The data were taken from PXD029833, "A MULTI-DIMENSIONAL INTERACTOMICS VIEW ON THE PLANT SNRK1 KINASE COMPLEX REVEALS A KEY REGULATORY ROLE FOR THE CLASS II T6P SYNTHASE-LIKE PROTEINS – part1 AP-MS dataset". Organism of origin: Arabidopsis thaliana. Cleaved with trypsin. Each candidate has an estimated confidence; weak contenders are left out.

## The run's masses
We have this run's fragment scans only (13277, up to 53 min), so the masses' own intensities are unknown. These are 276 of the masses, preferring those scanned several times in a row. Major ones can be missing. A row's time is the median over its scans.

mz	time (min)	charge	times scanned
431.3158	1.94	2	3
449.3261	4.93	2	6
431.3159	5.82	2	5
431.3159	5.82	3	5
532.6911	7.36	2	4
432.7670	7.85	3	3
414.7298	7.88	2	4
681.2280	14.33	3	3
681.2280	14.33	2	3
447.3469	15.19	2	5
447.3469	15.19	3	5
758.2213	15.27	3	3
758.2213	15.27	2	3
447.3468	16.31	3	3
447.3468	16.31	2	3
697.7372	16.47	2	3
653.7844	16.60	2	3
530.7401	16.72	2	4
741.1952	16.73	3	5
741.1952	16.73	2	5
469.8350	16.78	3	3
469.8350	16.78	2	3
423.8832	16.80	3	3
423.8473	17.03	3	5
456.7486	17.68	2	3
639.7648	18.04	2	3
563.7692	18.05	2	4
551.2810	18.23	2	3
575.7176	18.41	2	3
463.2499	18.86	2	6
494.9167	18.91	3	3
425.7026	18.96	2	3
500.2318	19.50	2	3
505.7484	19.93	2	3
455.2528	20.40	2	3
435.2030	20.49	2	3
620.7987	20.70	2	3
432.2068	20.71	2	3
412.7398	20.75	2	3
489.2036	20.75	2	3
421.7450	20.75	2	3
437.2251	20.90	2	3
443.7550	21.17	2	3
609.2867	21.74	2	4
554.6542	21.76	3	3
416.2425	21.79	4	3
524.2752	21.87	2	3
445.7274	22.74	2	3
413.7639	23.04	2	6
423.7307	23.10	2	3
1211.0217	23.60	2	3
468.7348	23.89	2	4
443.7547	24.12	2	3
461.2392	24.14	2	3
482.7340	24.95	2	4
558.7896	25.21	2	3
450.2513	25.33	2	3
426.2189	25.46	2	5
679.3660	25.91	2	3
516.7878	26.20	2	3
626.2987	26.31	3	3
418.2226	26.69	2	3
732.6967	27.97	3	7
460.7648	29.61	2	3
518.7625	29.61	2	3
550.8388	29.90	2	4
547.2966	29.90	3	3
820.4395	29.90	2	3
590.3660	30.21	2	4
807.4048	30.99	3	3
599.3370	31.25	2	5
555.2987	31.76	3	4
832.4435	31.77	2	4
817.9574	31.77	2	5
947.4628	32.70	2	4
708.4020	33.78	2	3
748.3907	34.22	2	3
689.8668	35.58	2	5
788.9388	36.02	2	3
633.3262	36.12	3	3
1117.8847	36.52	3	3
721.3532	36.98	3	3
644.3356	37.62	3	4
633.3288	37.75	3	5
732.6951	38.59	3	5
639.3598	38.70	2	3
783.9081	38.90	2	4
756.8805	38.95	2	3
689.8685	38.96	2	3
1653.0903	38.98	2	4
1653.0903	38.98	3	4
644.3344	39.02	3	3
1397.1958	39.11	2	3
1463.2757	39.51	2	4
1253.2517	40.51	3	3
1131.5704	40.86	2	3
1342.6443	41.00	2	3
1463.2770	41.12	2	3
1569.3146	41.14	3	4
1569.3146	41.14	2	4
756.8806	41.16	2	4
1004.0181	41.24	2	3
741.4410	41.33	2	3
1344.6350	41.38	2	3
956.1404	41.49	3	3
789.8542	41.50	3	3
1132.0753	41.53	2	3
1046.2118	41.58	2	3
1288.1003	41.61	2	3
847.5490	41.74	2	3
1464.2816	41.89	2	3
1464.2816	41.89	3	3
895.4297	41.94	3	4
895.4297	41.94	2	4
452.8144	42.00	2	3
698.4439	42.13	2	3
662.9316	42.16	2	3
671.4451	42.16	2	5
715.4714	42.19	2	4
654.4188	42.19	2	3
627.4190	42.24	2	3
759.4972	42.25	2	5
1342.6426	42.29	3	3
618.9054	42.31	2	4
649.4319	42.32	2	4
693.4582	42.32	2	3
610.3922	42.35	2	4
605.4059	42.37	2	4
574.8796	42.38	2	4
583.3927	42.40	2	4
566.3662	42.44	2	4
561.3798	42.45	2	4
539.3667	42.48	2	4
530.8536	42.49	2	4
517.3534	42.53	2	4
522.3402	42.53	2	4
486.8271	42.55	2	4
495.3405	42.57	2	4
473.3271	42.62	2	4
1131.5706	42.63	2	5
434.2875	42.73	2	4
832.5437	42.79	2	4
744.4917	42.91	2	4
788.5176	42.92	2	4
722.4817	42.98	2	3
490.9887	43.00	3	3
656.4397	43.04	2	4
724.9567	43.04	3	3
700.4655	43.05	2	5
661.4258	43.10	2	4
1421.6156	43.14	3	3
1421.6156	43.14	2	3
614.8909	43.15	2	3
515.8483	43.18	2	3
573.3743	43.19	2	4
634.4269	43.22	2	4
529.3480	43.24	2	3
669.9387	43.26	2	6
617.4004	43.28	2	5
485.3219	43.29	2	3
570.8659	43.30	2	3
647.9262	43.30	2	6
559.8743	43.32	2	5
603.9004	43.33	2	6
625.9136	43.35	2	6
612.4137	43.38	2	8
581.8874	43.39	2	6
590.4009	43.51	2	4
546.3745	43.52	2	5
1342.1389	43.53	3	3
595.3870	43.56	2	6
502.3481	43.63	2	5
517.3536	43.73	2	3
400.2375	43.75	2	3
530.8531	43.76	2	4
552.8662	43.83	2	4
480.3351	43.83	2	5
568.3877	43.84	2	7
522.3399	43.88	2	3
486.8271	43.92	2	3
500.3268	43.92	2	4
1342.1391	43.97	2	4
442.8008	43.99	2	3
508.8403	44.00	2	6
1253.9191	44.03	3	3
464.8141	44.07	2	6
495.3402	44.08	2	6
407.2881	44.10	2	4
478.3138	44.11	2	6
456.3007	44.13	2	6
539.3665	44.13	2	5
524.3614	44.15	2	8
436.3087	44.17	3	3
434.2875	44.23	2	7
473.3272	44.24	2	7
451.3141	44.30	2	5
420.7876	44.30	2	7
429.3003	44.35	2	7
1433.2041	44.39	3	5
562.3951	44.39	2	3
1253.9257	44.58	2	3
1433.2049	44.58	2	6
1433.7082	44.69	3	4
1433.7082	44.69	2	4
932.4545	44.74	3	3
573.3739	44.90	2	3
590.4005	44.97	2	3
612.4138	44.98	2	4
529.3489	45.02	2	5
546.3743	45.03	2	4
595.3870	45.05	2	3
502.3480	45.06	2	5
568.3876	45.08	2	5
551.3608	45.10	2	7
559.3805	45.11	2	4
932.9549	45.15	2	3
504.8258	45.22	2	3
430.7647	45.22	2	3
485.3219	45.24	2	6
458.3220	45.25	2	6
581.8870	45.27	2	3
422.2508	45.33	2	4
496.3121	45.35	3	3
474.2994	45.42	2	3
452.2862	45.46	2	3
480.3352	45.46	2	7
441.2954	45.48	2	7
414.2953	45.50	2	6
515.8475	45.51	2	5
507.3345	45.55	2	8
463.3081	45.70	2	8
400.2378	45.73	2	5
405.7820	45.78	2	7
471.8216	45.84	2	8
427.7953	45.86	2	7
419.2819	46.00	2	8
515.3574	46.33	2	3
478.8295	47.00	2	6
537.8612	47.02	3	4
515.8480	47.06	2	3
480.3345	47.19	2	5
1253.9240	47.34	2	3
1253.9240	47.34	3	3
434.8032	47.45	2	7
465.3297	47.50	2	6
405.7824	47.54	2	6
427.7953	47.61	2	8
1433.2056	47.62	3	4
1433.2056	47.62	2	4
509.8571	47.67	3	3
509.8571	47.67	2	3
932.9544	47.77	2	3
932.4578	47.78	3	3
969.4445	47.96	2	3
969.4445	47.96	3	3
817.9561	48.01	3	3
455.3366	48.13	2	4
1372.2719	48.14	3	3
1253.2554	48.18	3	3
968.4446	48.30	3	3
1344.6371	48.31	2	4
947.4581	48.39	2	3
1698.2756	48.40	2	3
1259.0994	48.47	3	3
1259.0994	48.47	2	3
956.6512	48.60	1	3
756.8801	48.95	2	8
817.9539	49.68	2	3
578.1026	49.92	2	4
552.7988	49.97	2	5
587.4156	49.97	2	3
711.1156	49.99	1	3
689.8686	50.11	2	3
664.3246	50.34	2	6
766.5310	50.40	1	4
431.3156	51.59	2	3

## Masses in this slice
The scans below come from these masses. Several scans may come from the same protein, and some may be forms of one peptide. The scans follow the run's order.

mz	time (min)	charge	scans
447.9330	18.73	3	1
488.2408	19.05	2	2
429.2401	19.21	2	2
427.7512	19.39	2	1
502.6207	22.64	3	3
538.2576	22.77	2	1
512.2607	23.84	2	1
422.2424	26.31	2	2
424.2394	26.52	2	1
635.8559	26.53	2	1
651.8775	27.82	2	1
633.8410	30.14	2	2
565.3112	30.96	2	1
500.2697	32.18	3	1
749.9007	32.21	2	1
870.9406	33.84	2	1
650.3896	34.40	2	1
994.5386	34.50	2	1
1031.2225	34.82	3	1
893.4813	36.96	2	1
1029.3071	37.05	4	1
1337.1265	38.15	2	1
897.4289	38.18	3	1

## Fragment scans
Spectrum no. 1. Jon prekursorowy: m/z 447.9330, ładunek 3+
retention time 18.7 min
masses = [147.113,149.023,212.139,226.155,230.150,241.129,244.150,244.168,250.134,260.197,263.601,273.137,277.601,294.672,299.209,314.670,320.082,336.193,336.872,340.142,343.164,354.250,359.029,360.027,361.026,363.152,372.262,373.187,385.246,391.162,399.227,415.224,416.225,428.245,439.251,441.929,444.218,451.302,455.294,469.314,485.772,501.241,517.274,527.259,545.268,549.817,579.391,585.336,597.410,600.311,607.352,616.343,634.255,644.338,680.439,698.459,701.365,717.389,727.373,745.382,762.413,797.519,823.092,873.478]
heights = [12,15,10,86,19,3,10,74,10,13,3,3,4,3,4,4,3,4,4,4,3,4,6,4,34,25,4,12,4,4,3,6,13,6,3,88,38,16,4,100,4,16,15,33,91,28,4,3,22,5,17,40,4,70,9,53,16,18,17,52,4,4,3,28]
Labelled peaks: 147.11 = y1 +K, 244.17 = y2 +P, 372.26 = y3 +K, 469.31 = y4 +P, 597.41 = y5 +K, 299.21 = y5 2+, 698.46 = y6 +T, 797.52 = y7 +V, 373.19 = b3 +RES, 444.22 = b4 +A, 545.27 = b5 +T, 273.14 = b5 2+, 644.34 = b6 +V, 745.38 = b7 +T, 873.48 = b8 +K, 485.77 = b9 2+ +P, 549.82 = b10 2+ +K, 226.16 = y2-H2O, 354.25 = y3-H2O, 451.30 = y4-H2O, 680.44 = y6-H2O, 527.26 = b5-H2O, 727.37 = b7-H2O, 428.25 = b8-H2O 2+, 416.23 = a4, 517.27 = a5, 616.34 = a6, 717.39 = a7, 441.93 = precursor-H2O 3+, 212.14 = internal TK-H2O, 230.15 = internal TK
Peptide: RESATVTKPKPK
Certainty: very strong, 99%
Protein: Protein EARLY FLOWERING 5 (ELF5, Q9LV14)

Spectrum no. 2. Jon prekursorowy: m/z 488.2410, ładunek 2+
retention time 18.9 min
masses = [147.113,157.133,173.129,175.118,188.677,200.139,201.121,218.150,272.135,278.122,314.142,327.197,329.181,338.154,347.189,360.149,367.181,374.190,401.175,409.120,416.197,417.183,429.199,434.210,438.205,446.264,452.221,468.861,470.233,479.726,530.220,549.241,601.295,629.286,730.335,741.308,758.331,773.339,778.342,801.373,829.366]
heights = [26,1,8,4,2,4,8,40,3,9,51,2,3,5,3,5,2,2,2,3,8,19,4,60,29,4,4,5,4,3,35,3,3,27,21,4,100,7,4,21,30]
Labelled peaks: 147.11 = y1 +K, 218.15 = y2 +A, 347.19 = y3 +E, 446.26 = y4 +V, 272.14 = b2 +RD, 401.18 = b3 +E, 530.22 = b4 +E, 629.29 = b5 +V, 758.33 = b6 +E, 829.37 = b7 +A, 200.14 = y2-H2O, 201.12 = y2-NH3, 329.18 = y3-H2O, 741.31 = b6-NH3, 601.30 = a5, 730.34 = a6, 801.37 = a7, 479.73 = precursor-NH3 2+, 429.20 = internal EVEA
Peptide: RDEEVEAK
Certainty: very strong, 99%
Protein: Eukaryotic translation initiation factor 3 subunit D (At5g44320, Q9FKV6)

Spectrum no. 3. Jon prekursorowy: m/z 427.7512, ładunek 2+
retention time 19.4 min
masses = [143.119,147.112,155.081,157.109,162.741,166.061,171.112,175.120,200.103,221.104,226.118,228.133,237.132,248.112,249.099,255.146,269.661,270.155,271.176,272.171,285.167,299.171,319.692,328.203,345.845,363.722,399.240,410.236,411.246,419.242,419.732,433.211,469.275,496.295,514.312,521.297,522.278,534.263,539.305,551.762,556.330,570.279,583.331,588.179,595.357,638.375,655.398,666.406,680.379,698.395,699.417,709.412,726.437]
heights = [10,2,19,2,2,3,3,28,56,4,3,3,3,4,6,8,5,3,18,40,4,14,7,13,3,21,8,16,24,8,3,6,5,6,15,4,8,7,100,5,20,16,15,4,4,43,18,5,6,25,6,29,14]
Labelled peaks: 175.12 = y1 +R, 272.17 = y2 +P, 556.33 = y4 +QR, 655.40 = y5 +V, 328.20 = y5 2+, 726.44 = y6 +A, 363.72 = y6 2+, 399.24 = y7 2+ +A, 200.10 = b3 +GAA, 299.17 = b4 +V, 583.33 = b6 +QR, 680.38 = b7 +P, 157.11 = y1-H2O, 255.15 = y2-NH3, 411.25 = y3-NH3, 539.31 = y4-NH3, 270.16 = y4-NH3 2+, 638.38 = y5-NH3, 319.69 = y5-NH3 2+, 709.41 = y6-NH3, 271.18 = a4, 419.24 = precursor-NH3 2+, 143.12 = internal AV-CO, 171.11 = internal AV, 228.13 = internal VQ, 285.17 = internal QR
Peptide: GAAVQRPR
Certainty: very strong, 99%
Protein: Small ribosomal subunit protein eS7x (RPS7C, Q8LD03)

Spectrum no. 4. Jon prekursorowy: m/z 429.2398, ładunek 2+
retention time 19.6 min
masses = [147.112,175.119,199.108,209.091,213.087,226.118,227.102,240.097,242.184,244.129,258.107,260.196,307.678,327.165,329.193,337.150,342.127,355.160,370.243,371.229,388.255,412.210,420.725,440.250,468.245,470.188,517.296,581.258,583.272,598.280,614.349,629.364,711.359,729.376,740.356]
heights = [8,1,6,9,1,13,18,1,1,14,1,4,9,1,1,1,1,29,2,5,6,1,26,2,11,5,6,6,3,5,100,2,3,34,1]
Labelled peaks: 147.11 = y1 +K, 260.20 = y2 +I, 388.26 = y3 +Q, 517.30 = y4 +E, 614.35 = y5 +P, 307.68 = y5 2+, 729.38 = y6 +D, 244.13 = b2 +KD, 598.28 = b5 +PEQ, 711.36 = b6 +I, 242.18 = y2-H2O, 370.24 = y3-H2O, 371.23 = y3-NH3, 226.12 = b2-H2O, 227.10 = b2-NH3, 581.26 = b5-NH3, 420.73 = precursor-NH3 2+, 213.09 = internal DP, 240.10 = internal EQ-H2O, 258.11 = internal EQ, 337.15 = internal PEQ-H2O, 342.13 = internal DPE, 355.16 = internal PEQ, 468.25 = internal PEQI, 470.19 = internal DPEQ
Peptide: KDPEQIK
Certainty: very strong, 99%
Protein: Protein EARLY FLOWERING 5 (ELF5, Q9LV14)

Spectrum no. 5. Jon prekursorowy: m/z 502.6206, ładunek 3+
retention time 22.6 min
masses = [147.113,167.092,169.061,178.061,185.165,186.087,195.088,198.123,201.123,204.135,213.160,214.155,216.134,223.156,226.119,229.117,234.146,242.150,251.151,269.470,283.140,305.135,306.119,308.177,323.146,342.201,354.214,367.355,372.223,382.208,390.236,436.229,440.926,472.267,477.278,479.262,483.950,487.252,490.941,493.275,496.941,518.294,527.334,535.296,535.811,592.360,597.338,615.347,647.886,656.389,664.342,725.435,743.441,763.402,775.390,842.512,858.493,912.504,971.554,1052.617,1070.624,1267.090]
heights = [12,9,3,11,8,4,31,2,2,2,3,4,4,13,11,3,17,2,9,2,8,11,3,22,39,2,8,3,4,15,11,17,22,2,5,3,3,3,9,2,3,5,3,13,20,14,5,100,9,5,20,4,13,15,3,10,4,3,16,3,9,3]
Labelled peaks: 147.11 = y1 +K, 234.15 = y2 +S, 390.24 = y4 +GV, 518.29 = y5 +Q, 615.35 = y6 +P, 308.18 = y6 2+, 743.44 = y7 +K, 372.22 = y7 2+, 842.51 = y8 +V, 971.55 = y9 +E, 1070.62 = y10 +V, 535.81 = y10 2+, 592.36 = y11 2+ +I, 656.39 = y12 2+ +Q, 195.09 = b2 +GH, 323.15 = b3 +Q, 436.23 = b4 +I, 535.30 = b5 +V, 664.34 = b6 +E, 763.40 = b7 +V, 382.21 = b7 2+, 216.13 = y2-H2O, 597.34 = y6-H2O, 725.44 = y7-H2O, 477.28 = y9-H2O 2+, 1052.62 = y10-H2O, 305.14 = b3-H2O, 306.12 = b3-NH3, 167.09 = a2, 496.94 = precursor-NH3 3+, 185.17 = internal IV-CO, 186.09 = internal QG, 198.12 = internal PQ-CO, 201.12 = internal VE-CO, 213.16 = internal IV, 214.16 = internal QI-CO, 226.12 = internal PQ, 229.12 = internal VE, 242.15 = internal QI, 283.14 = internal PQG, 342.20 = internal IVE, 354.21 = internal KPQ
Peptide: GHQIVEVKPQGVSK
Certainty: strong, 95%
Protein: Probable alpha,alpha-trehalose-phosphate synthase [UDP-forming] 10 (TPS10, O80738)

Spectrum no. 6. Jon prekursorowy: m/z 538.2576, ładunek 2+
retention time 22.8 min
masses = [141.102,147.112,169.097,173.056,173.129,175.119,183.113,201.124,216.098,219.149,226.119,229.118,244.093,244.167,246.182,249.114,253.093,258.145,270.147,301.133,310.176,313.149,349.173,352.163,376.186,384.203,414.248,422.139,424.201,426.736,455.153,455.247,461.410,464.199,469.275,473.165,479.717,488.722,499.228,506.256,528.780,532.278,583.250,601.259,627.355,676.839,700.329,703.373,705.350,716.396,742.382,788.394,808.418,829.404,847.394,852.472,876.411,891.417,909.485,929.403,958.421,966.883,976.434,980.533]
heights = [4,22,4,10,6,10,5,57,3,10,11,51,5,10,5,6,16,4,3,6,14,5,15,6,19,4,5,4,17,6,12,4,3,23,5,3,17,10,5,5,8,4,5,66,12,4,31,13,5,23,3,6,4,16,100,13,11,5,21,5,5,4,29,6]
Labelled peaks: 147.11 = y1 +K, 349.17 = y3 +SD, 464.20 = y4 +D, 601.26 = y5 +H, 301.13 = y5 2+, 700.33 = y6 +V, 847.39 = y7 +F, 424.20 = y7 2+, 976.43 = y8 +E, 488.72 = y8 2+, 229.12 = b2 +VE, 376.19 = b3 +F, 929.40 = b8, 583.25 = y5-H2O, 958.42 = y8-H2O, 479.72 = y8-H2O 2+, 201.12 = a2, 253.09 = internal HD, 352.16 = internal VHD, 384.20 = internal FVH, 455.15 = internal HDSD, 499.23 = internal FVHD
Peptide: VEFVHDSDK
Certainty: very strong, 99%
Protein: DEAD-box ATP-dependent RNA helicase 52 (RH52, Q9M2F9)

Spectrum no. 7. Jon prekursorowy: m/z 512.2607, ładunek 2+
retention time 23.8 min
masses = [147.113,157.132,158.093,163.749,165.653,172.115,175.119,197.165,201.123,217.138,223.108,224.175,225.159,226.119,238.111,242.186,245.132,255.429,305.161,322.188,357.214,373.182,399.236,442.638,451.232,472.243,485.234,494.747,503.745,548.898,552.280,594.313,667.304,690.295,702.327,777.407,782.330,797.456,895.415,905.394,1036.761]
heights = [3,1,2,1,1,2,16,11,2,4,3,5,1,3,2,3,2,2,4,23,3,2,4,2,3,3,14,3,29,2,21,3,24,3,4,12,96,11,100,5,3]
Labelled peaks: 175.12 = y1 +R, 322.19 = y2 +F, 451.23 = y3 +E, 552.28 = y4 +T, 667.30 = y5 +D, 782.33 = y6 +D, 895.42 = y7 +L, 242.19 = b2 +KL, 357.21 = b3 +D, 472.24 = b4 +D, 702.33 = b6 +TE, 158.09 = y1-NH3, 305.16 = y2-NH3, 224.18 = b2-H2O, 225.16 = b2-NH3, 503.75 = precursor-NH3 2+
Peptide: KLDDTEFR
Certainty: very strong, 99%
Protein: Serine/arginine-rich splicing factor SR34A (SR34A, A2RVS6) (or a close relative)

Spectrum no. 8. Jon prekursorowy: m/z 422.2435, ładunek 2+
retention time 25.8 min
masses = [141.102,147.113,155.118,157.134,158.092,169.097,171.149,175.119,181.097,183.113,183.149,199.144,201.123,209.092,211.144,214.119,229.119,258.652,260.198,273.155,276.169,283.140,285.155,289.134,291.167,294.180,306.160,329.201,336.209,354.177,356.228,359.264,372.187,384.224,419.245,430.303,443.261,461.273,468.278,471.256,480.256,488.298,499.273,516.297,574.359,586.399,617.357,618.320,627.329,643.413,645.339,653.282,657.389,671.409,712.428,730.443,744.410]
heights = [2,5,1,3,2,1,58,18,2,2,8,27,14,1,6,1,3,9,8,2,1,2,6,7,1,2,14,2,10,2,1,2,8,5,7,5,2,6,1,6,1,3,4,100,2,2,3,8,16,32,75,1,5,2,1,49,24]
Labelled peaks: 175.12 = y1 +R, 306.16 = y2 +M, 419.25 = y3 +I, 516.30 = y4 +P, 258.65 = y4 2+, 645.34 = y5 +E, 744.41 = y6 +V, 199.14 = b2 +VV, 158.09 = y1-NH3, 289.13 = y2-NH3, 499.27 = y4-NH3, 627.33 = y5-H2O, 171.15 = a2, 183.15 = internal PI-CO, 201.12 = internal VE-CO, 211.14 = internal PI, 229.12 = internal VE
Peptide: VVEPIMR
Certainty: very strong, 99%
Protein: Probable alpha,alpha-trehalose-phosphate synthase [UDP-forming] 10 (TPS10, O80738)

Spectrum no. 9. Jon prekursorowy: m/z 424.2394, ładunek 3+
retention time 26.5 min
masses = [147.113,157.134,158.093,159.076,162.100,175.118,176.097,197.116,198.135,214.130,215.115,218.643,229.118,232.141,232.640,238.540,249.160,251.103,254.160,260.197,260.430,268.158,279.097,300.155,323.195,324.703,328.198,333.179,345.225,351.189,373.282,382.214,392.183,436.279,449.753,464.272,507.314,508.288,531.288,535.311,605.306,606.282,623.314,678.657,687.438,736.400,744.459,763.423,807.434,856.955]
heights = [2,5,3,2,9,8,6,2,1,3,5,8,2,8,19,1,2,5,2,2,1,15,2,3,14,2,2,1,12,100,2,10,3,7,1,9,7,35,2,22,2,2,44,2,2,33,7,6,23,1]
Labelled peaks: 175.12 = y1 +R, 232.14 = y2 +G, 345.23 = y3 +L, 508.29 = y4 +Y, 623.31 = y5 +D, 736.40 = y6 +L, 807.43 = y7 +A, 214.13 = b2 +RG, 351.19 = b3 +H, 176.10 = b3 2+, 464.27 = b4 +I, 232.64 = b4 2+, 535.31 = b5 +A, 268.16 = b5 2+, 324.70 = b6 2+ +L, 763.42 = b7 +D, 382.21 = b7 2+, 158.09 = y1-NH3, 215.12 = y2-NH3, 328.20 = y3-NH3, 605.31 = y5-H2O, 333.18 = b3-H2O, 323.20 = a3, 436.28 = a4, 507.31 = a5, 229.12 = internal LD, 251.10 = internal DY-CO, 279.10 = internal DY, 300.16 = internal ALD, 392.18 = internal LDY
Peptide: RGHIALDYLGR
Certainty: very strong, 99%
Protein: Probable alpha,alpha-trehalose-phosphate synthase [UDP-forming] 10 (TPS10, O80738)

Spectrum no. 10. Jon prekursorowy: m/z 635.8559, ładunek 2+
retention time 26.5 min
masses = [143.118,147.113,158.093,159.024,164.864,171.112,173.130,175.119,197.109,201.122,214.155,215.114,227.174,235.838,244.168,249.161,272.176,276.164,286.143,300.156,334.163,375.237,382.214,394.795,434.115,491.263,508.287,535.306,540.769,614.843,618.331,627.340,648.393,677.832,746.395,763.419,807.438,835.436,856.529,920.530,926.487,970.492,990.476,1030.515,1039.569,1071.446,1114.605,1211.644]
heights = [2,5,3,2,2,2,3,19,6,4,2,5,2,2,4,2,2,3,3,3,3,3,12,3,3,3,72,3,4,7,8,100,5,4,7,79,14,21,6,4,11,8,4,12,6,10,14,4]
Same neutral mass as scan 9, at another charge and at about the same time. The peaks in common include that scan's b5, b7, b7 2+, y1, y4 and y7.
Labelled peaks: 175.12 = y1 +R, 508.29 = y4 +YLG, 807.44 = y7 +ALD, 920.53 = y8 +I, 1114.61 = y10 +GH, 535.31 = b5, 648.39 = b6 +L, 763.42 = b7 +D, 382.21 = b7 2+, 926.49 = b8 +Y, 1039.57 = b9 +L, 158.09 = y1-NH3, 215.11 = y2-NH3, 491.26 = y4-NH3, 334.16 = b3-NH3, 746.40 = b7-NH3, 627.34 = precursor-NH3 2+, 143.12 = internal LG-CO, 171.11 = internal LG, 300.16 = internal ALD
Peptide: RGHIALDYLGR
Certainty: very strong, 99%
Protein: Probable alpha,alpha-trehalose-phosphate synthase [UDP-forming] 10 (TPS10, O80738)

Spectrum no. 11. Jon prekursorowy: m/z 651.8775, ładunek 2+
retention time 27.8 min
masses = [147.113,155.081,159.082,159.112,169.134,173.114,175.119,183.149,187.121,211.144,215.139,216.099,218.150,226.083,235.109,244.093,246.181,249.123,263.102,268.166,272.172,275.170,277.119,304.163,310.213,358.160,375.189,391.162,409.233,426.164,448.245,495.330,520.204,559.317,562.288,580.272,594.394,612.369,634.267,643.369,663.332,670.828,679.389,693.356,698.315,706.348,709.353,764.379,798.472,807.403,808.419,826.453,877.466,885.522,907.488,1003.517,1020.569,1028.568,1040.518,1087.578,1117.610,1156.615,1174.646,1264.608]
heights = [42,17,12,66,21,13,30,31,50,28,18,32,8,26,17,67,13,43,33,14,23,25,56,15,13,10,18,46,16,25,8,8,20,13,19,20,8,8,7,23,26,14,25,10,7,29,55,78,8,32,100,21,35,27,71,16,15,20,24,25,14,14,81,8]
Labelled peaks: 147.11 = y1 +K, 218.15 = y2 +A, 275.17 = y3 +G, 562.29 = y6 +GTE, 709.35 = y7 +F, 808.42 = y8 +V, 907.49 = y9 +V, 1020.57 = y10 +L, 1117.61 = y11 +P, 559.32 = y11 2+, 1174.65 = y12 +G, 495.33 = b5, 594.39 = b6 +V, 798.47 = b8 +FG, 1028.57 = b10 +TE, 1156.62 = b12 +GA, 643.37 = precursor-NH3 2+, 268.17 = internal GPL, 304.16 = internal VFG, 310.21 = internal PLV
Peptide: KGPLVVFGTEGAK
Certainty: very strong, 99%
Protein: Large ribosomal subunit protein uL4y (RPL4D, P49691)

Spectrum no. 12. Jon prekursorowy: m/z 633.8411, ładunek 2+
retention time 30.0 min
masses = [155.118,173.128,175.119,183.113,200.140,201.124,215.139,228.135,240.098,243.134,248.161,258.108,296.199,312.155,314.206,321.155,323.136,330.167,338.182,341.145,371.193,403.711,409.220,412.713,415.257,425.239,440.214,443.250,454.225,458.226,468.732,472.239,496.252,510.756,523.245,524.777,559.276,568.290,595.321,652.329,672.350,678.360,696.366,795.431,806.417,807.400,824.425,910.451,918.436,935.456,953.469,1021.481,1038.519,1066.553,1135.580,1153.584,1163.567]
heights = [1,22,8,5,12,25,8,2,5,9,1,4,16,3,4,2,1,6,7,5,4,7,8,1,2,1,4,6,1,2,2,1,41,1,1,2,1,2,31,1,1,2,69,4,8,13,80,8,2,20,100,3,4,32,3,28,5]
Labelled peaks: 175.12 = y1 +R, 338.18 = y2 +Y, 409.22 = y3 +A, 496.25 = y4 +S, 595.32 = y5 +V, 696.37 = y6 +T, 824.43 = y7 +Q, 412.71 = y7 2+, 953.47 = y8 +E, 1066.55 = y9 +I, 1153.58 = y10 +S, 201.12 = b2 +LS, 314.21 = b3 +I, 443.25 = b4 +E, 672.35 = b6 +QT, 321.16 = y2-NH3, 678.36 = y6-H2O, 806.42 = y7-H2O, 807.40 = y7-NH3, 403.71 = y7-H2O 2+, 935.46 = y8-H2O, 524.78 = y9-H2O 2+, 1135.58 = y10-H2O, 568.29 = y10-H2O 2+, 183.11 = b2-H2O, 296.20 = b3-H2O, 425.24 = b4-H2O, 173.13 = a2, 415.26 = a4, 215.14 = internal IE-CO, 240.10 = internal EQ-H2O, 243.13 = internal IE, 258.11 = internal EQ, 312.16 = internal SIE-H2O, 330.17 = internal SIE, 371.19 = internal IEQ, 458.23 = internal SIEQ, 472.24 = internal IEQT
Peptide: LSIEQTVSAYR
Certainty: very strong, 99%
Protein: Probable alpha,alpha-trehalose-phosphate synthase [UDP-forming] 10 (TPS10, O80738)

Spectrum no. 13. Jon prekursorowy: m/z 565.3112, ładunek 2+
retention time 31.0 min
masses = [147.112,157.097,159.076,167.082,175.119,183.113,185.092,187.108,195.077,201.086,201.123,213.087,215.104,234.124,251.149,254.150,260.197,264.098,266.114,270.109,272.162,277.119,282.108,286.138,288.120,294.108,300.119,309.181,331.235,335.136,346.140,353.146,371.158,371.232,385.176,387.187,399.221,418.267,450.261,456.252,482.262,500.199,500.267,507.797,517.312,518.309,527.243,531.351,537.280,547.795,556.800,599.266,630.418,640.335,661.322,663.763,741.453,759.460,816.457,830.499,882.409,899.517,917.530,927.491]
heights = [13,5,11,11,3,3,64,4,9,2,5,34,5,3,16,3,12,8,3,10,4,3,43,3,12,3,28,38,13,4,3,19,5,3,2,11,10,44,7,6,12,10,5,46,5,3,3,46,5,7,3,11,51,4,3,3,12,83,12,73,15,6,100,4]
Labelled peaks: 147.11 = y1 +K, 260.20 = y2 +L, 331.24 = y3 +A, 418.27 = y4 +S, 531.35 = y5 +I, 630.42 = y6 +V, 759.46 = y7 +E, 830.50 = y8 +A, 917.53 = y9 +S, 507.80 = y10 2+ +P, 213.09 = b2 +DP, 300.12 = b3 +S, 371.16 = b4 +A, 500.20 = b5 +E, 599.27 = b6 +V, 741.45 = y7-H2O, 371.23 = y7-H2O 2+, 899.52 = y9-H2O, 450.26 = y9-H2O 2+, 195.08 = b2-H2O, 282.11 = b3-H2O, 353.15 = b4-H2O, 185.09 = a2, 556.80 = precursor-NH3 2+, 159.08 = internal SA, 183.11 = internal IS-H2O, 201.09 = internal AE, 201.12 = internal IS, 254.15 = internal ISA-H2O, 270.11 = internal SAE-H2O, 272.16 = internal ISA, 288.12 = internal SAE, 387.19 = internal SAEV
Peptide: DPSAEVISALK
Certainty: very strong, 99%
Protein: Probable alpha,alpha-trehalose-phosphate synthase [UDP-forming] 10 (TPS10, O80738)

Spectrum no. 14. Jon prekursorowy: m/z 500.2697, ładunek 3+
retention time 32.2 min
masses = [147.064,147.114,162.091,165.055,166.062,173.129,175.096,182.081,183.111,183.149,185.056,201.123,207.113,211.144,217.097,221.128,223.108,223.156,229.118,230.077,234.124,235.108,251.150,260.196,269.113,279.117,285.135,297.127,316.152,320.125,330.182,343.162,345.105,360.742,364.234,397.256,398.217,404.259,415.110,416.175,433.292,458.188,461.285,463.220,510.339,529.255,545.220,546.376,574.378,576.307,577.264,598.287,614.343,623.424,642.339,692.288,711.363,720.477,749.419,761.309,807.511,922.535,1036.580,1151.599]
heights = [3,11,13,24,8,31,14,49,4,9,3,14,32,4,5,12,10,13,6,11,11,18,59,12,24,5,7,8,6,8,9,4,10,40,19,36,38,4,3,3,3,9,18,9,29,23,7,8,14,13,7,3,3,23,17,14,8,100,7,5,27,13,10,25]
Labelled peaks: 147.11 = y1 +K, 260.20 = y2 +L, 397.26 = y3 +H, 510.34 = y4 +L, 623.42 = y5 +L, 720.48 = y6 +P, 360.74 = y6 2+, 807.51 = y7 +S, 404.26 = y7 2+, 922.54 = y8 +D, 1036.58 = y9 +N, 1151.60 = y10 +D, 576.31 = y10 2+, 235.11 = b2 +FS, 463.22 = b4 +LD, 577.26 = b5 +N, 692.29 = b6 +D, 217.10 = b2-H2O, 330.18 = b3-H2O, 761.31 = b7-H2O, 207.11 = a2, 173.13 = internal SL-CO, 183.15 = internal PL-CO, 201.12 = internal SL, 211.14 = internal PL, 223.16 = internal LH-CO, 229.12 = internal LD, 230.08 = internal DN, 251.15 = internal LH, 316.15 = internal SLD, 343.16 = internal LDN, 345.11 = internal DND, 364.23 = internal LLH, 458.19 = internal LDND, 461.29 = internal PLLH
Peptide: FSLDNDSPLLHLK
Certainty: very strong, 99%
Protein: Probable alpha,alpha-trehalose-phosphate synthase [UDP-forming] 10 (TPS10, O80738)

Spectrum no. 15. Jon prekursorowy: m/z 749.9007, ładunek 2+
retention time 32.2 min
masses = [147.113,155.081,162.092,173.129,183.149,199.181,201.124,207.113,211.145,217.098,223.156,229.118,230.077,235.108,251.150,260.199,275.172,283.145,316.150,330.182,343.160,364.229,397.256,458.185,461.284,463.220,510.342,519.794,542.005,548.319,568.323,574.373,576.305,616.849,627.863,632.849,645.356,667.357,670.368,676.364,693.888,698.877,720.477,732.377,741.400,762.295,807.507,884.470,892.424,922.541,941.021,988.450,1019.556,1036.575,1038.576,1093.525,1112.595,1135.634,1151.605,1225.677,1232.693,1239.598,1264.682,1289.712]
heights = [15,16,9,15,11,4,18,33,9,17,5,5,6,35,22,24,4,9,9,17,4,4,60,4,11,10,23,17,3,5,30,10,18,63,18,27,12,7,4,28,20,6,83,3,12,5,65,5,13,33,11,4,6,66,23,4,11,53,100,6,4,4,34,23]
Same neutral mass as scan 14, in a different charge state and at about the same time. Recurring here: that scan's y3, y4, y6, y7, y8, y9, y10 and y10 2+.
Labelled peaks: 147.11 = y1 +K, 260.20 = y2 +L, 397.26 = y3 +H, 510.34 = y4 +L, 720.48 = y6 +PL, 807.51 = y7 +S, 922.54 = y8 +D, 1036.58 = y9 +N, 1151.61 = y10 +D, 576.31 = y10 2+, 1264.68 = y11 +L, 632.85 = y11 2+, 676.36 = y12 2+ +S, 235.11 = b2 +FS, 463.22 = b4 +LD, 1239.60 = b11, 1019.56 = y9-NH3, 667.36 = y12-H2O 2+, 217.10 = b2-H2O, 330.18 = b3-H2O, 762.30 = b7-NH3, 207.11 = a2, 173.13 = internal SL-CO, 201.12 = internal SL, 223.16 = internal LH-CO, 229.12 = internal LD, 230.08 = internal DN, 251.15 = internal LH, 316.15 = internal SLD, 343.16 = internal LDN, 458.19 = internal LDND, 461.28 = internal PLLH, 574.37 = internal PLLHL
Peptide: FSLDNDSPLLHLK
Certainty: very strong, 99%
Protein: Probable alpha,alpha-trehalose-phosphate synthase [UDP-forming] 10 (TPS10, O80738)
Probable second peptide in the scan: LPGPPPPVEEVLQK/2 at m/z 750.43, with 211.15 = b2, 275.17 = y2, 1038.58 = y9, 1112.60 = b11, 1135.63 = y10, 1225.68 = b12, 1232.69 = y11, 1289.71 = y12

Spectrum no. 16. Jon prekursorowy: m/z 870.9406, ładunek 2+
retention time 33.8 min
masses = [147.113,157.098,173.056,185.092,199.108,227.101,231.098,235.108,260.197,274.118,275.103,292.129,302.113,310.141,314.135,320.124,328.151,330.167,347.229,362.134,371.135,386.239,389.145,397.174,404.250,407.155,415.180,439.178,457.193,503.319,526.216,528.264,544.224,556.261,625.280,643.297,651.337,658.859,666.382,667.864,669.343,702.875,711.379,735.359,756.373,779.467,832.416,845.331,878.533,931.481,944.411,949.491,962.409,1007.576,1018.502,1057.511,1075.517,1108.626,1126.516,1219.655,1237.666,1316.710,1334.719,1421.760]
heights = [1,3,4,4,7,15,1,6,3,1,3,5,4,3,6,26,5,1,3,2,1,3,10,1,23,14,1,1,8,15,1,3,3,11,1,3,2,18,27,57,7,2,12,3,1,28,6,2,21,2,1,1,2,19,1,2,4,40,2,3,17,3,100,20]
Labelled peaks: 147.11 = y1 +K, 260.20 = y2 +L, 347.23 = y3 +S, 404.25 = y4 +G, 503.32 = y5 +V, 666.38 = y6 +Y, 779.47 = y7 +I, 878.53 = y8 +V, 1007.58 = y9 +E, 1108.63 = y10 +T, 1237.67 = y11 +E, 1334.72 = y12 +P, 667.86 = y12 2+, 1421.76 = y13 +S, 711.38 = y13 2+, 173.06 = b2 +DG, 320.12 = b3 +F, 407.16 = b4 +S, 962.41 = b9, 386.24 = y4-H2O, 1219.66 = y11-H2O, 1316.71 = y12-H2O, 658.86 = y12-H2O 2+, 302.11 = b3-H2O, 389.15 = b4-H2O, 845.33 = b8-H2O, 292.13 = a3, 157.10 = internal VG, 185.09 = internal SP, 199.11 = internal PE-CO, 227.10 = internal PE, 231.10 = internal ET, 235.11 = internal FS, 310.14 = internal PET-H2O, 314.14 = internal SPE, 328.15 = internal PET, 330.17 = internal TEV, 415.18 = internal SPET, 457.19 = internal PETE, 556.26 = internal PETEV, 669.34 = internal PETEVI
Peptide: DGFSPETEVIYVGSLK
Certainty: very strong, 99%
Protein: Probable alpha,alpha-trehalose-phosphate synthase [UDP-forming] 10 (TPS10, O80738)

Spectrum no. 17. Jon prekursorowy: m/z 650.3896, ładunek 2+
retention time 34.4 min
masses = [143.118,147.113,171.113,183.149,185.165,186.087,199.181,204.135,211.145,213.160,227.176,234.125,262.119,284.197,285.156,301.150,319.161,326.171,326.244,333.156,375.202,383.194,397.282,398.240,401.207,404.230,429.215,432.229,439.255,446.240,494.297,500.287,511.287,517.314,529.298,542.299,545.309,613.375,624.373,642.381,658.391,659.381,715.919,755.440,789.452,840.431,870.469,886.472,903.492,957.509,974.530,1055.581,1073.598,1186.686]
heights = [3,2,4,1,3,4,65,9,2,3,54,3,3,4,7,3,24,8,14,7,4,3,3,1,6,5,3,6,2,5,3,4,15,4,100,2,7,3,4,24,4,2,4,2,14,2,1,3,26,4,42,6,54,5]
Labelled peaks: 147.11 = y1 +K, 204.14 = y2 +G, 319.16 = y3 +N(+0.98), 529.30 = y5 +PL, 642.38 = y6 +L, 789.45 = y7 +F, 903.49 = y8 +N, 974.53 = y9 +A, 1073.60 = y10 +V, 1186.69 = y11 +I, 227.18 = b2 +II, 326.24 = b3 +V, 397.28 = b4 +A, 658.39 = b6 +NF, 301.15 = y3-H2O, 886.47 = y8-NH3, 957.51 = y9-NH3, 494.30 = b5-NH3, 199.18 = a2, 143.12 = internal VA-CO, 171.11 = internal VA, 183.15 = internal LP-CO, 185.17 = internal IV-CO, 186.09 = internal AN, 211.15 = internal LP, 213.16 = internal IV, 234.13 = internal NF-CO, 262.12 = internal NF, 284.20 = internal IVA, 285.16 = internal VAN, 326.17 = internal PLN(+0.98), 333.16 = internal ANF, 375.20 = internal NFL, 383.19 = internal PLN(+0.98)G, 398.24 = internal IVAN, 439.26 = internal LPLN(+0.98), 446.24 = internal ANFL
Peptide: IIVANFLPLN(+0.98)GK
Certainty: very strong, 98%
Protein: Probable alpha,alpha-trehalose-phosphate synthase [UDP-forming] 10 (TPS10, O80738)

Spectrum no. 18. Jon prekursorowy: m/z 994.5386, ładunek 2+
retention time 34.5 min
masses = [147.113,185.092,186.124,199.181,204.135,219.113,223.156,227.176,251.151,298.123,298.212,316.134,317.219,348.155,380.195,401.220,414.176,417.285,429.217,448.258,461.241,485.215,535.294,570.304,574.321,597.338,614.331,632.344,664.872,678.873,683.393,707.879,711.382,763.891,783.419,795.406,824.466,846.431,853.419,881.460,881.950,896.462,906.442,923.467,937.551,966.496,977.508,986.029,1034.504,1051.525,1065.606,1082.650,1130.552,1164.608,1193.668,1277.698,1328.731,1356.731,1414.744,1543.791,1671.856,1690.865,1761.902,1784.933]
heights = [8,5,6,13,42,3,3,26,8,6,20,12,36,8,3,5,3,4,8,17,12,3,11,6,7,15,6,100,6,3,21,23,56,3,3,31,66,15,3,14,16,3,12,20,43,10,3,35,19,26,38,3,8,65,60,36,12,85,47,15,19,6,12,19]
Labelled peaks: 147.11 = y1 +K, 204.14 = y2 +G, 317.22 = y3 +L, 448.26 = y4 +M, 535.29 = y5 +S, 632.34 = y6 +P, 795.41 = y7 +Y, 923.47 = y8 +Q, 1051.53 = y9 +Q, 1164.61 = y10 +L, 1277.70 = y11 +L, 1414.74 = y12 +H, 707.88 = y12 2+, 1543.79 = y13 +E, 1690.87 = y14 +F, 1761.90 = y15 +A, 881.46 = y15 2+, 227.18 = b2 +IL, 298.21 = b3 +A, 574.32 = b5 +FE, 711.38 = b6 +H, 824.47 = b7 +L, 937.55 = b8 +L, 1065.61 = b9 +Q, 1193.67 = b10 +Q, 597.34 = b10 2+, 1356.73 = b11 +Y, 678.87 = b11 2+, 1671.86 = b14 +PSM, 1784.93 = b15 +L, 186.12 = y2-H2O, 614.33 = y6-H2O, 906.44 = y8-NH3, 1034.50 = y9-NH3, 763.89 = y13-NH3 2+, 199.18 = a2, 1328.73 = a11, 986.03 = precursor-NH3 2+, 185.09 = internal PS, 219.11 = internal AF, 223.16 = internal HL-CO, 251.15 = internal HL, 298.12 = internal PSM-H2O, 316.13 = internal PSM, 348.16 = internal AFE, 380.20 = internal EHL, 414.18 = internal FEH, 429.22 = internal PSML, 461.24 = internal LAFE, 485.22 = internal AFEH
Peptide: ILAFEHLLQQYPSMLGK
Certainty: very strong, 99%
Protein: Probable alpha,alpha-trehalose-phosphate synthase [UDP-forming] 10 (TPS10, O80738)

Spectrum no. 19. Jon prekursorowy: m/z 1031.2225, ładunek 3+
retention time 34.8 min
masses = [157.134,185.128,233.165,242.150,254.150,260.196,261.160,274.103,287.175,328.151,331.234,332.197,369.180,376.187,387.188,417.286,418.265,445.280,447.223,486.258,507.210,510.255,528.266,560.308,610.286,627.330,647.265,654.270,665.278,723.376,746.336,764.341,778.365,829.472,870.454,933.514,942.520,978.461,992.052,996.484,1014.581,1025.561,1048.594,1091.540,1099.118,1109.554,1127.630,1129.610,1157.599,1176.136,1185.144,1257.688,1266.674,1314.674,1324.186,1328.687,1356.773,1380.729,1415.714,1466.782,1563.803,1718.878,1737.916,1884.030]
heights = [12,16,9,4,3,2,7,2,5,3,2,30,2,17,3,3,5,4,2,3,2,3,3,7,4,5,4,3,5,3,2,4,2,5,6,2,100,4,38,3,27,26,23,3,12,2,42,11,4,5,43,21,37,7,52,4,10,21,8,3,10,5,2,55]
Against scan 13, the neutral mass is about 1962.04 Da heavier. The peaks in common include that scan's y2, y3 and y4.
Labelled peaks: 260.20 = y2 +LK, 331.23 = y3 +A, 418.27 = y4 +S, 1014.58 = y10, 1129.61 = y11 +D, 1356.77 = y13 +VK, 829.47 = y16 2+ +TSI, 1884.03 = y18 +PE, 942.52 = y18 2+, 992.05 = y19 2+ +V, 1048.59 = y20 2+ +L, 1099.12 = y21 2+ +T, 1127.63 = y22 2+ +G, 1185.14 = y23 2+ +D, 1266.67 = y24 2+ +Y, 1324.19 = y25 2+ +D, 1380.73 = y26 2+ +L, 185.13 = b2 +AI, 332.20 = b3 +F, 445.28 = b4 +L, 560.31 = b5 +D, 723.38 = b6 +Y, 1109.55 = b10, 933.51 = y18-H2O 2+, 1176.14 = y23-H2O 2+, 978.46 = b9-H2O, 1091.54 = b10-H2O, 1328.69 = b25-H2O 2+, 157.13 = a2, 417.29 = a4, 233.17 = internal IF-CO, 261.16 = internal IF, 274.10 = internal DGT, 328.15 = internal PET, 376.19 = internal FLD, 387.19 = internal DGTL, 507.21 = internal LDYD, 528.27 = internal PETSI
Peptide: AIFLDYDGTLVPETSIVKDPSAEVISALK
Certainty: very strong, 99%
Protein: Probable alpha,alpha-trehalose-phosphate synthase [UDP-forming] 10 (TPS10, O80738)

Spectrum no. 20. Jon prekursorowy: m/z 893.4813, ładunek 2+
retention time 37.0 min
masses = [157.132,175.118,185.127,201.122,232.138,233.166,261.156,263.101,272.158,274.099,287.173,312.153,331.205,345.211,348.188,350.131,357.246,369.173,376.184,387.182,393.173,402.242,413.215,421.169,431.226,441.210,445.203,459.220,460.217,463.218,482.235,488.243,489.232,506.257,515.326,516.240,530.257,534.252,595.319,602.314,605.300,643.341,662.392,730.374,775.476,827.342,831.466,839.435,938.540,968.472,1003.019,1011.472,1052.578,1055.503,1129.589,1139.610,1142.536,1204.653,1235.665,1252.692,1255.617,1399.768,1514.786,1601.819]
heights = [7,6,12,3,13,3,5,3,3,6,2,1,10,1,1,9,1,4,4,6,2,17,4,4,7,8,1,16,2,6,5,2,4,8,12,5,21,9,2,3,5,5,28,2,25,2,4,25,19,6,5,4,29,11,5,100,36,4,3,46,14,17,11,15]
Labelled peaks: 175.12 = y1 +R, 232.14 = y2 +G, 331.21 = y3 +V, 402.24 = y4 +A, 515.33 = y5 +L, 662.39 = y6 +F, 775.48 = y7 +I, 938.54 = y8 +Y, 1052.58 = y9 +N, 1139.61 = y10 +S, 1252.69 = y11 +L, 1399.77 = y12 +F, 1514.79 = y13 +D, 1601.82 = y14 +S, 185.13 = b2 +LA, 272.16 = b3 +S, 387.18 = b4 +D, 534.25 = b5 +F, 1011.47 = b9, 1235.67 = y11-NH3, 369.17 = b4-H2O, 516.24 = b5-H2O, 157.13 = a2, 506.26 = a5, 201.12 = internal LS, 261.16 = internal FL, 263.10 = internal DF, 274.10 = internal ASD, 348.19 = internal FLS, 350.13 = internal SDF, 376.18 = internal DFL, 421.17 = internal ASDF, 463.22 = internal SDFL
Peptide: LASDFLSNYIFLAVGR
Certainty: very strong, 99%
Protein: DEAD-box ATP-dependent RNA helicase 52 (RH52, Q9M2F9)

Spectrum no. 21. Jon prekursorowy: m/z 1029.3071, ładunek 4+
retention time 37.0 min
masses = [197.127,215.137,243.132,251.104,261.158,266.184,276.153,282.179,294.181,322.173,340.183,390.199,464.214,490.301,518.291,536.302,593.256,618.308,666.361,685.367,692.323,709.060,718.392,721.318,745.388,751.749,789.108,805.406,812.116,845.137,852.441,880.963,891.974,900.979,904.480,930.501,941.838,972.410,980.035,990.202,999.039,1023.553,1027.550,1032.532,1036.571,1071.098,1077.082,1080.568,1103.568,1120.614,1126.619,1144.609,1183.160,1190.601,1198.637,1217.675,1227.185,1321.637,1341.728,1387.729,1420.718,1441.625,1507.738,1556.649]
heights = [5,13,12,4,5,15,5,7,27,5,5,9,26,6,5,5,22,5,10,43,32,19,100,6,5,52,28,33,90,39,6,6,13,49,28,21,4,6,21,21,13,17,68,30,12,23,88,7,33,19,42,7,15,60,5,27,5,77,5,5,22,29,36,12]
Labelled peaks: 276.15 = y2 +EK, 464.21 = y4 +GM, 593.26 = y5 +E, 692.32 = y6 +V, 805.41 = y7 +I, 904.48 = y8 +V, 1032.53 = y9 +Q, 1103.57 = y10 +A, 1190.60 = y11 +S, 1321.64 = y12 +M, 1420.72 = y13 +V, 1507.74 = y14 +S, 243.13 = b2 +EL, 340.18 = b3 +P, 536.30 = b5 +PV, 1144.61 = b11, 900.98 = y17-H2O 2+, 1027.55 = y20-H2O 2+, 322.17 = b3-H2O, 518.29 = b5-H2O, 215.14 = a2, 197.13 = internal PV, 294.18 = internal PPV, 490.30 = internal PVPPV
Peptide: ELPPVPPVDVTLEPHHATLPVGVVLSVMSAQVIVEGMEK
Certainty: strong, 90%
Protein: H/ACA ribonucleoprotein complex non-core subunit NAF1 (AT9943_LOCUS229, A0A7G2DTZ7)

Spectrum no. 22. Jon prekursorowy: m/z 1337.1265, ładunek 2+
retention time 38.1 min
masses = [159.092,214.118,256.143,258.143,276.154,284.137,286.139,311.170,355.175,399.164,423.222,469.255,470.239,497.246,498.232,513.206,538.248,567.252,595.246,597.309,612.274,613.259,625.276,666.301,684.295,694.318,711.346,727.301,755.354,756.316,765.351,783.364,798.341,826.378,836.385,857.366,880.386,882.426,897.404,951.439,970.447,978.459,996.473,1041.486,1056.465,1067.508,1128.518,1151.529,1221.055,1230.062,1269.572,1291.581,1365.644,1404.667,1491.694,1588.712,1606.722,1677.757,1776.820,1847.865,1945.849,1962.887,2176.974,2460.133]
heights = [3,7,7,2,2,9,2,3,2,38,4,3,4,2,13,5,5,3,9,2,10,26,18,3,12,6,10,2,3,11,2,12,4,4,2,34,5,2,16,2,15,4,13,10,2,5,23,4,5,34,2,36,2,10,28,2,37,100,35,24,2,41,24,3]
Labelled peaks: 276.15 = y2 +EK, 423.22 = y3 +F, 538.25 = y4 +D, 625.28 = y5 +S, 756.32 = y6 +M, 857.37 = y7 +T, 970.45 = y8 +I, 1041.49 = y9 +A, 1128.52 = y10 +S, 1291.58 = y11 +Y, 1404.67 = y12 +L, 1491.69 = y13 +S, 1606.72 = y14 +D, 1677.76 = y15 +A, 1776.82 = y16 +V, 1847.87 = y17 +A, 1962.89 = y18 +D, 2176.97 = y20 +DV, 2460.13 = y22 +PW, 214.12 = b2 +VN, 311.17 = b3 +P, 497.25 = b4 +W, 612.27 = b5 +D, 711.35 = b6 +V, 897.40 = b8 +DA, 996.47 = b9 +V, 1067.51 = b10 +A, 1269.57 = b12 +DS, 258.14 = y2-H2O, 1588.71 = y14-H2O, 1945.85 = y18-NH3, 595.25 = b5-NH3, 694.32 = b6-NH3, 880.39 = b8-NH3, 978.46 = b9-H2O, 469.26 = a4, 256.14 = internal PW-CO, 284.14 = internal PW, 286.14 = internal VDA, 399.16 = internal PWD, 498.23 = internal PWDV, 513.21 = internal NPWD, 613.26 = internal PWDVD, 684.30 = internal PWDVDA, 159.09 = imm(W)
Peptide: VNPWDVDAVADSLYSAITMSDFEK
Certainty: weak, 50%
Lower-ranked matches: VNPWDVDAVADSIYSAITMSDFEK - weak, 50%
Protein: Probable alpha,alpha-trehalose-phosphate synthase [UDP-forming] 10 (TPS10, O80738)

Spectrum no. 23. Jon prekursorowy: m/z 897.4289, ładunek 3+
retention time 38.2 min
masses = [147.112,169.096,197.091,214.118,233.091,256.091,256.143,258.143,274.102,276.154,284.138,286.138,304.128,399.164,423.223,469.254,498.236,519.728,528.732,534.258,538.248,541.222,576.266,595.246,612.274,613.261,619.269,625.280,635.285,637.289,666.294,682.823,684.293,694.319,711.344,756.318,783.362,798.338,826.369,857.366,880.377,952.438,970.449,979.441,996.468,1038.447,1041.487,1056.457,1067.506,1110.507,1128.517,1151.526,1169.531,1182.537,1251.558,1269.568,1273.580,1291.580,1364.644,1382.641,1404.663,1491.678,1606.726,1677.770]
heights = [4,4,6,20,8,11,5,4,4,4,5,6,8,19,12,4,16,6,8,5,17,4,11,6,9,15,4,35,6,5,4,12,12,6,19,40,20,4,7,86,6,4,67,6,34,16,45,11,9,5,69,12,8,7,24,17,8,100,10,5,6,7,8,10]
Labelled peaks: 147.11 = y1 +K, 276.15 = y2 +E, 423.22 = y3 +F, 538.25 = y4 +D, 625.28 = y5 +S, 756.32 = y6 +M, 857.37 = y7 +T, 970.45 = y8 +I, 1041.49 = y9 +A, 1128.52 = y10 +S, 1291.58 = y11 +Y, 1404.66 = y12 +L, 1606.73 = y14 +DS, 1677.77 = y15 +A, 214.12 = b2 +VN, 258.14 = y2-H2O, 952.44 = y8-H2O, 1110.51 = y10-H2O, 1273.58 = y11-H2O, 637.29 = y11-H2O 2+, 694.32 = y12-NH3 2+, 197.09 = b2-NH3, 256.09 = internal ADS-H2O, 274.10 = internal ADS, 286.14 = internal VDA
Peptide: VNPW(+15.99)DVDAVADSLYSAITMSDFEK with an M+1 precursor
Certainty: moderate, 80%
Lower-ranked matches: VNP(+15.99)WDVDAVADSLYSAITMSDFEK with an M+1 precursor - very weak, 10%
Protein: Probable alpha,alpha-trehalose-phosphate synthase [UDP-forming] 10 (TPS10, O80738)

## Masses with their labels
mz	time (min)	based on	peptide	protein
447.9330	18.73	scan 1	RESATVTKPKPK	ELF5
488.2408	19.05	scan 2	RDEEVEAK	Eukaryotic translation initiation factor 3 subunit D (Q9FKV6)
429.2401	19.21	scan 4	KDPEQIK	ELF5
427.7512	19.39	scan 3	GAAVQRPR	RPS7C
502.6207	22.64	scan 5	GHQIVEVKPQGVSK	TPS10
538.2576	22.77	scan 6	VEFVHDSDK	RH52
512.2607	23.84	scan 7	KLDDTEFR	SR34A (or a close relative)
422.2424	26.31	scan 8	VVEPIMR	TPS10
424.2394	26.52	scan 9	RGHIALDYLGR	TPS10
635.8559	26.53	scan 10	RGHIALDYLGR	TPS10
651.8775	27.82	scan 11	KGPLVVFGTEGAK	RPL4D
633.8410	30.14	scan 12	LSIEQTVSAYR	TPS10
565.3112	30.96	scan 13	DPSAEVISALK	TPS10
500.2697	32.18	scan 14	FSLDNDSPLLHLK	TPS10
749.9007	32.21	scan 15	FSLDNDSPLLHLK	TPS10
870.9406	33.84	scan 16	DGFSPETEVIYVGSLK	TPS10
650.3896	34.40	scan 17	IIVANFLPLN(+0.98)GK	TPS10
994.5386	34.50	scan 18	ILAFEHLLQQYPSMLGK	TPS10
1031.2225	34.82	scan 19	AIFLDYDGTLVPETSIVKDPSAEVISALK	TPS10
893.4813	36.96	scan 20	LASDFLSNYIFLAVGR	RH52
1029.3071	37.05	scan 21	ELPPVPPVDVTLEPHHATLPVGVVLSVMSAQVIVEGMEK	H/ACA ribonucleoprotein complex non-core subunit NAF1 (A0A7G2DTZ7)
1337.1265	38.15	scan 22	VNPWDVDAVADSLYSAITMSDFEK (I or L uncertain)	TPS10
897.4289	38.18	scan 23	VNPW(+15.99)DVDAVADSLYSAITMSDFEK with an M+1 precursor (site uncertain)	TPS10

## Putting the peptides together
- Scans 1 and 4: 2 peptides of Protein EARLY FLOWERING 5 (ELF5, Q9LV14). These scans cover residues 43-49 and 454-465 of its 520 residues.
- Scans 5, 8, 9, 10, 12, 13, 14, 15, 16, 17, 18, 19, 22 and 23: 11 peptides of Probable alpha,alpha-trehalose-phosphate synthase [UDP-forming] 10 (TPS10, O80738). These scans cover residues 62-73, 83-111, 285-295, 353-369, 494-517, 577-587, 593-621, 684-690 and 745-758 of its 861 residues.
- Scans 6 and 20: 2 peptides of DEAD-box ATP-dependent RNA helicase 52 (RH52, Q9M2F9). These scans cover residues 350-365 and 377-385 of its 646 residues.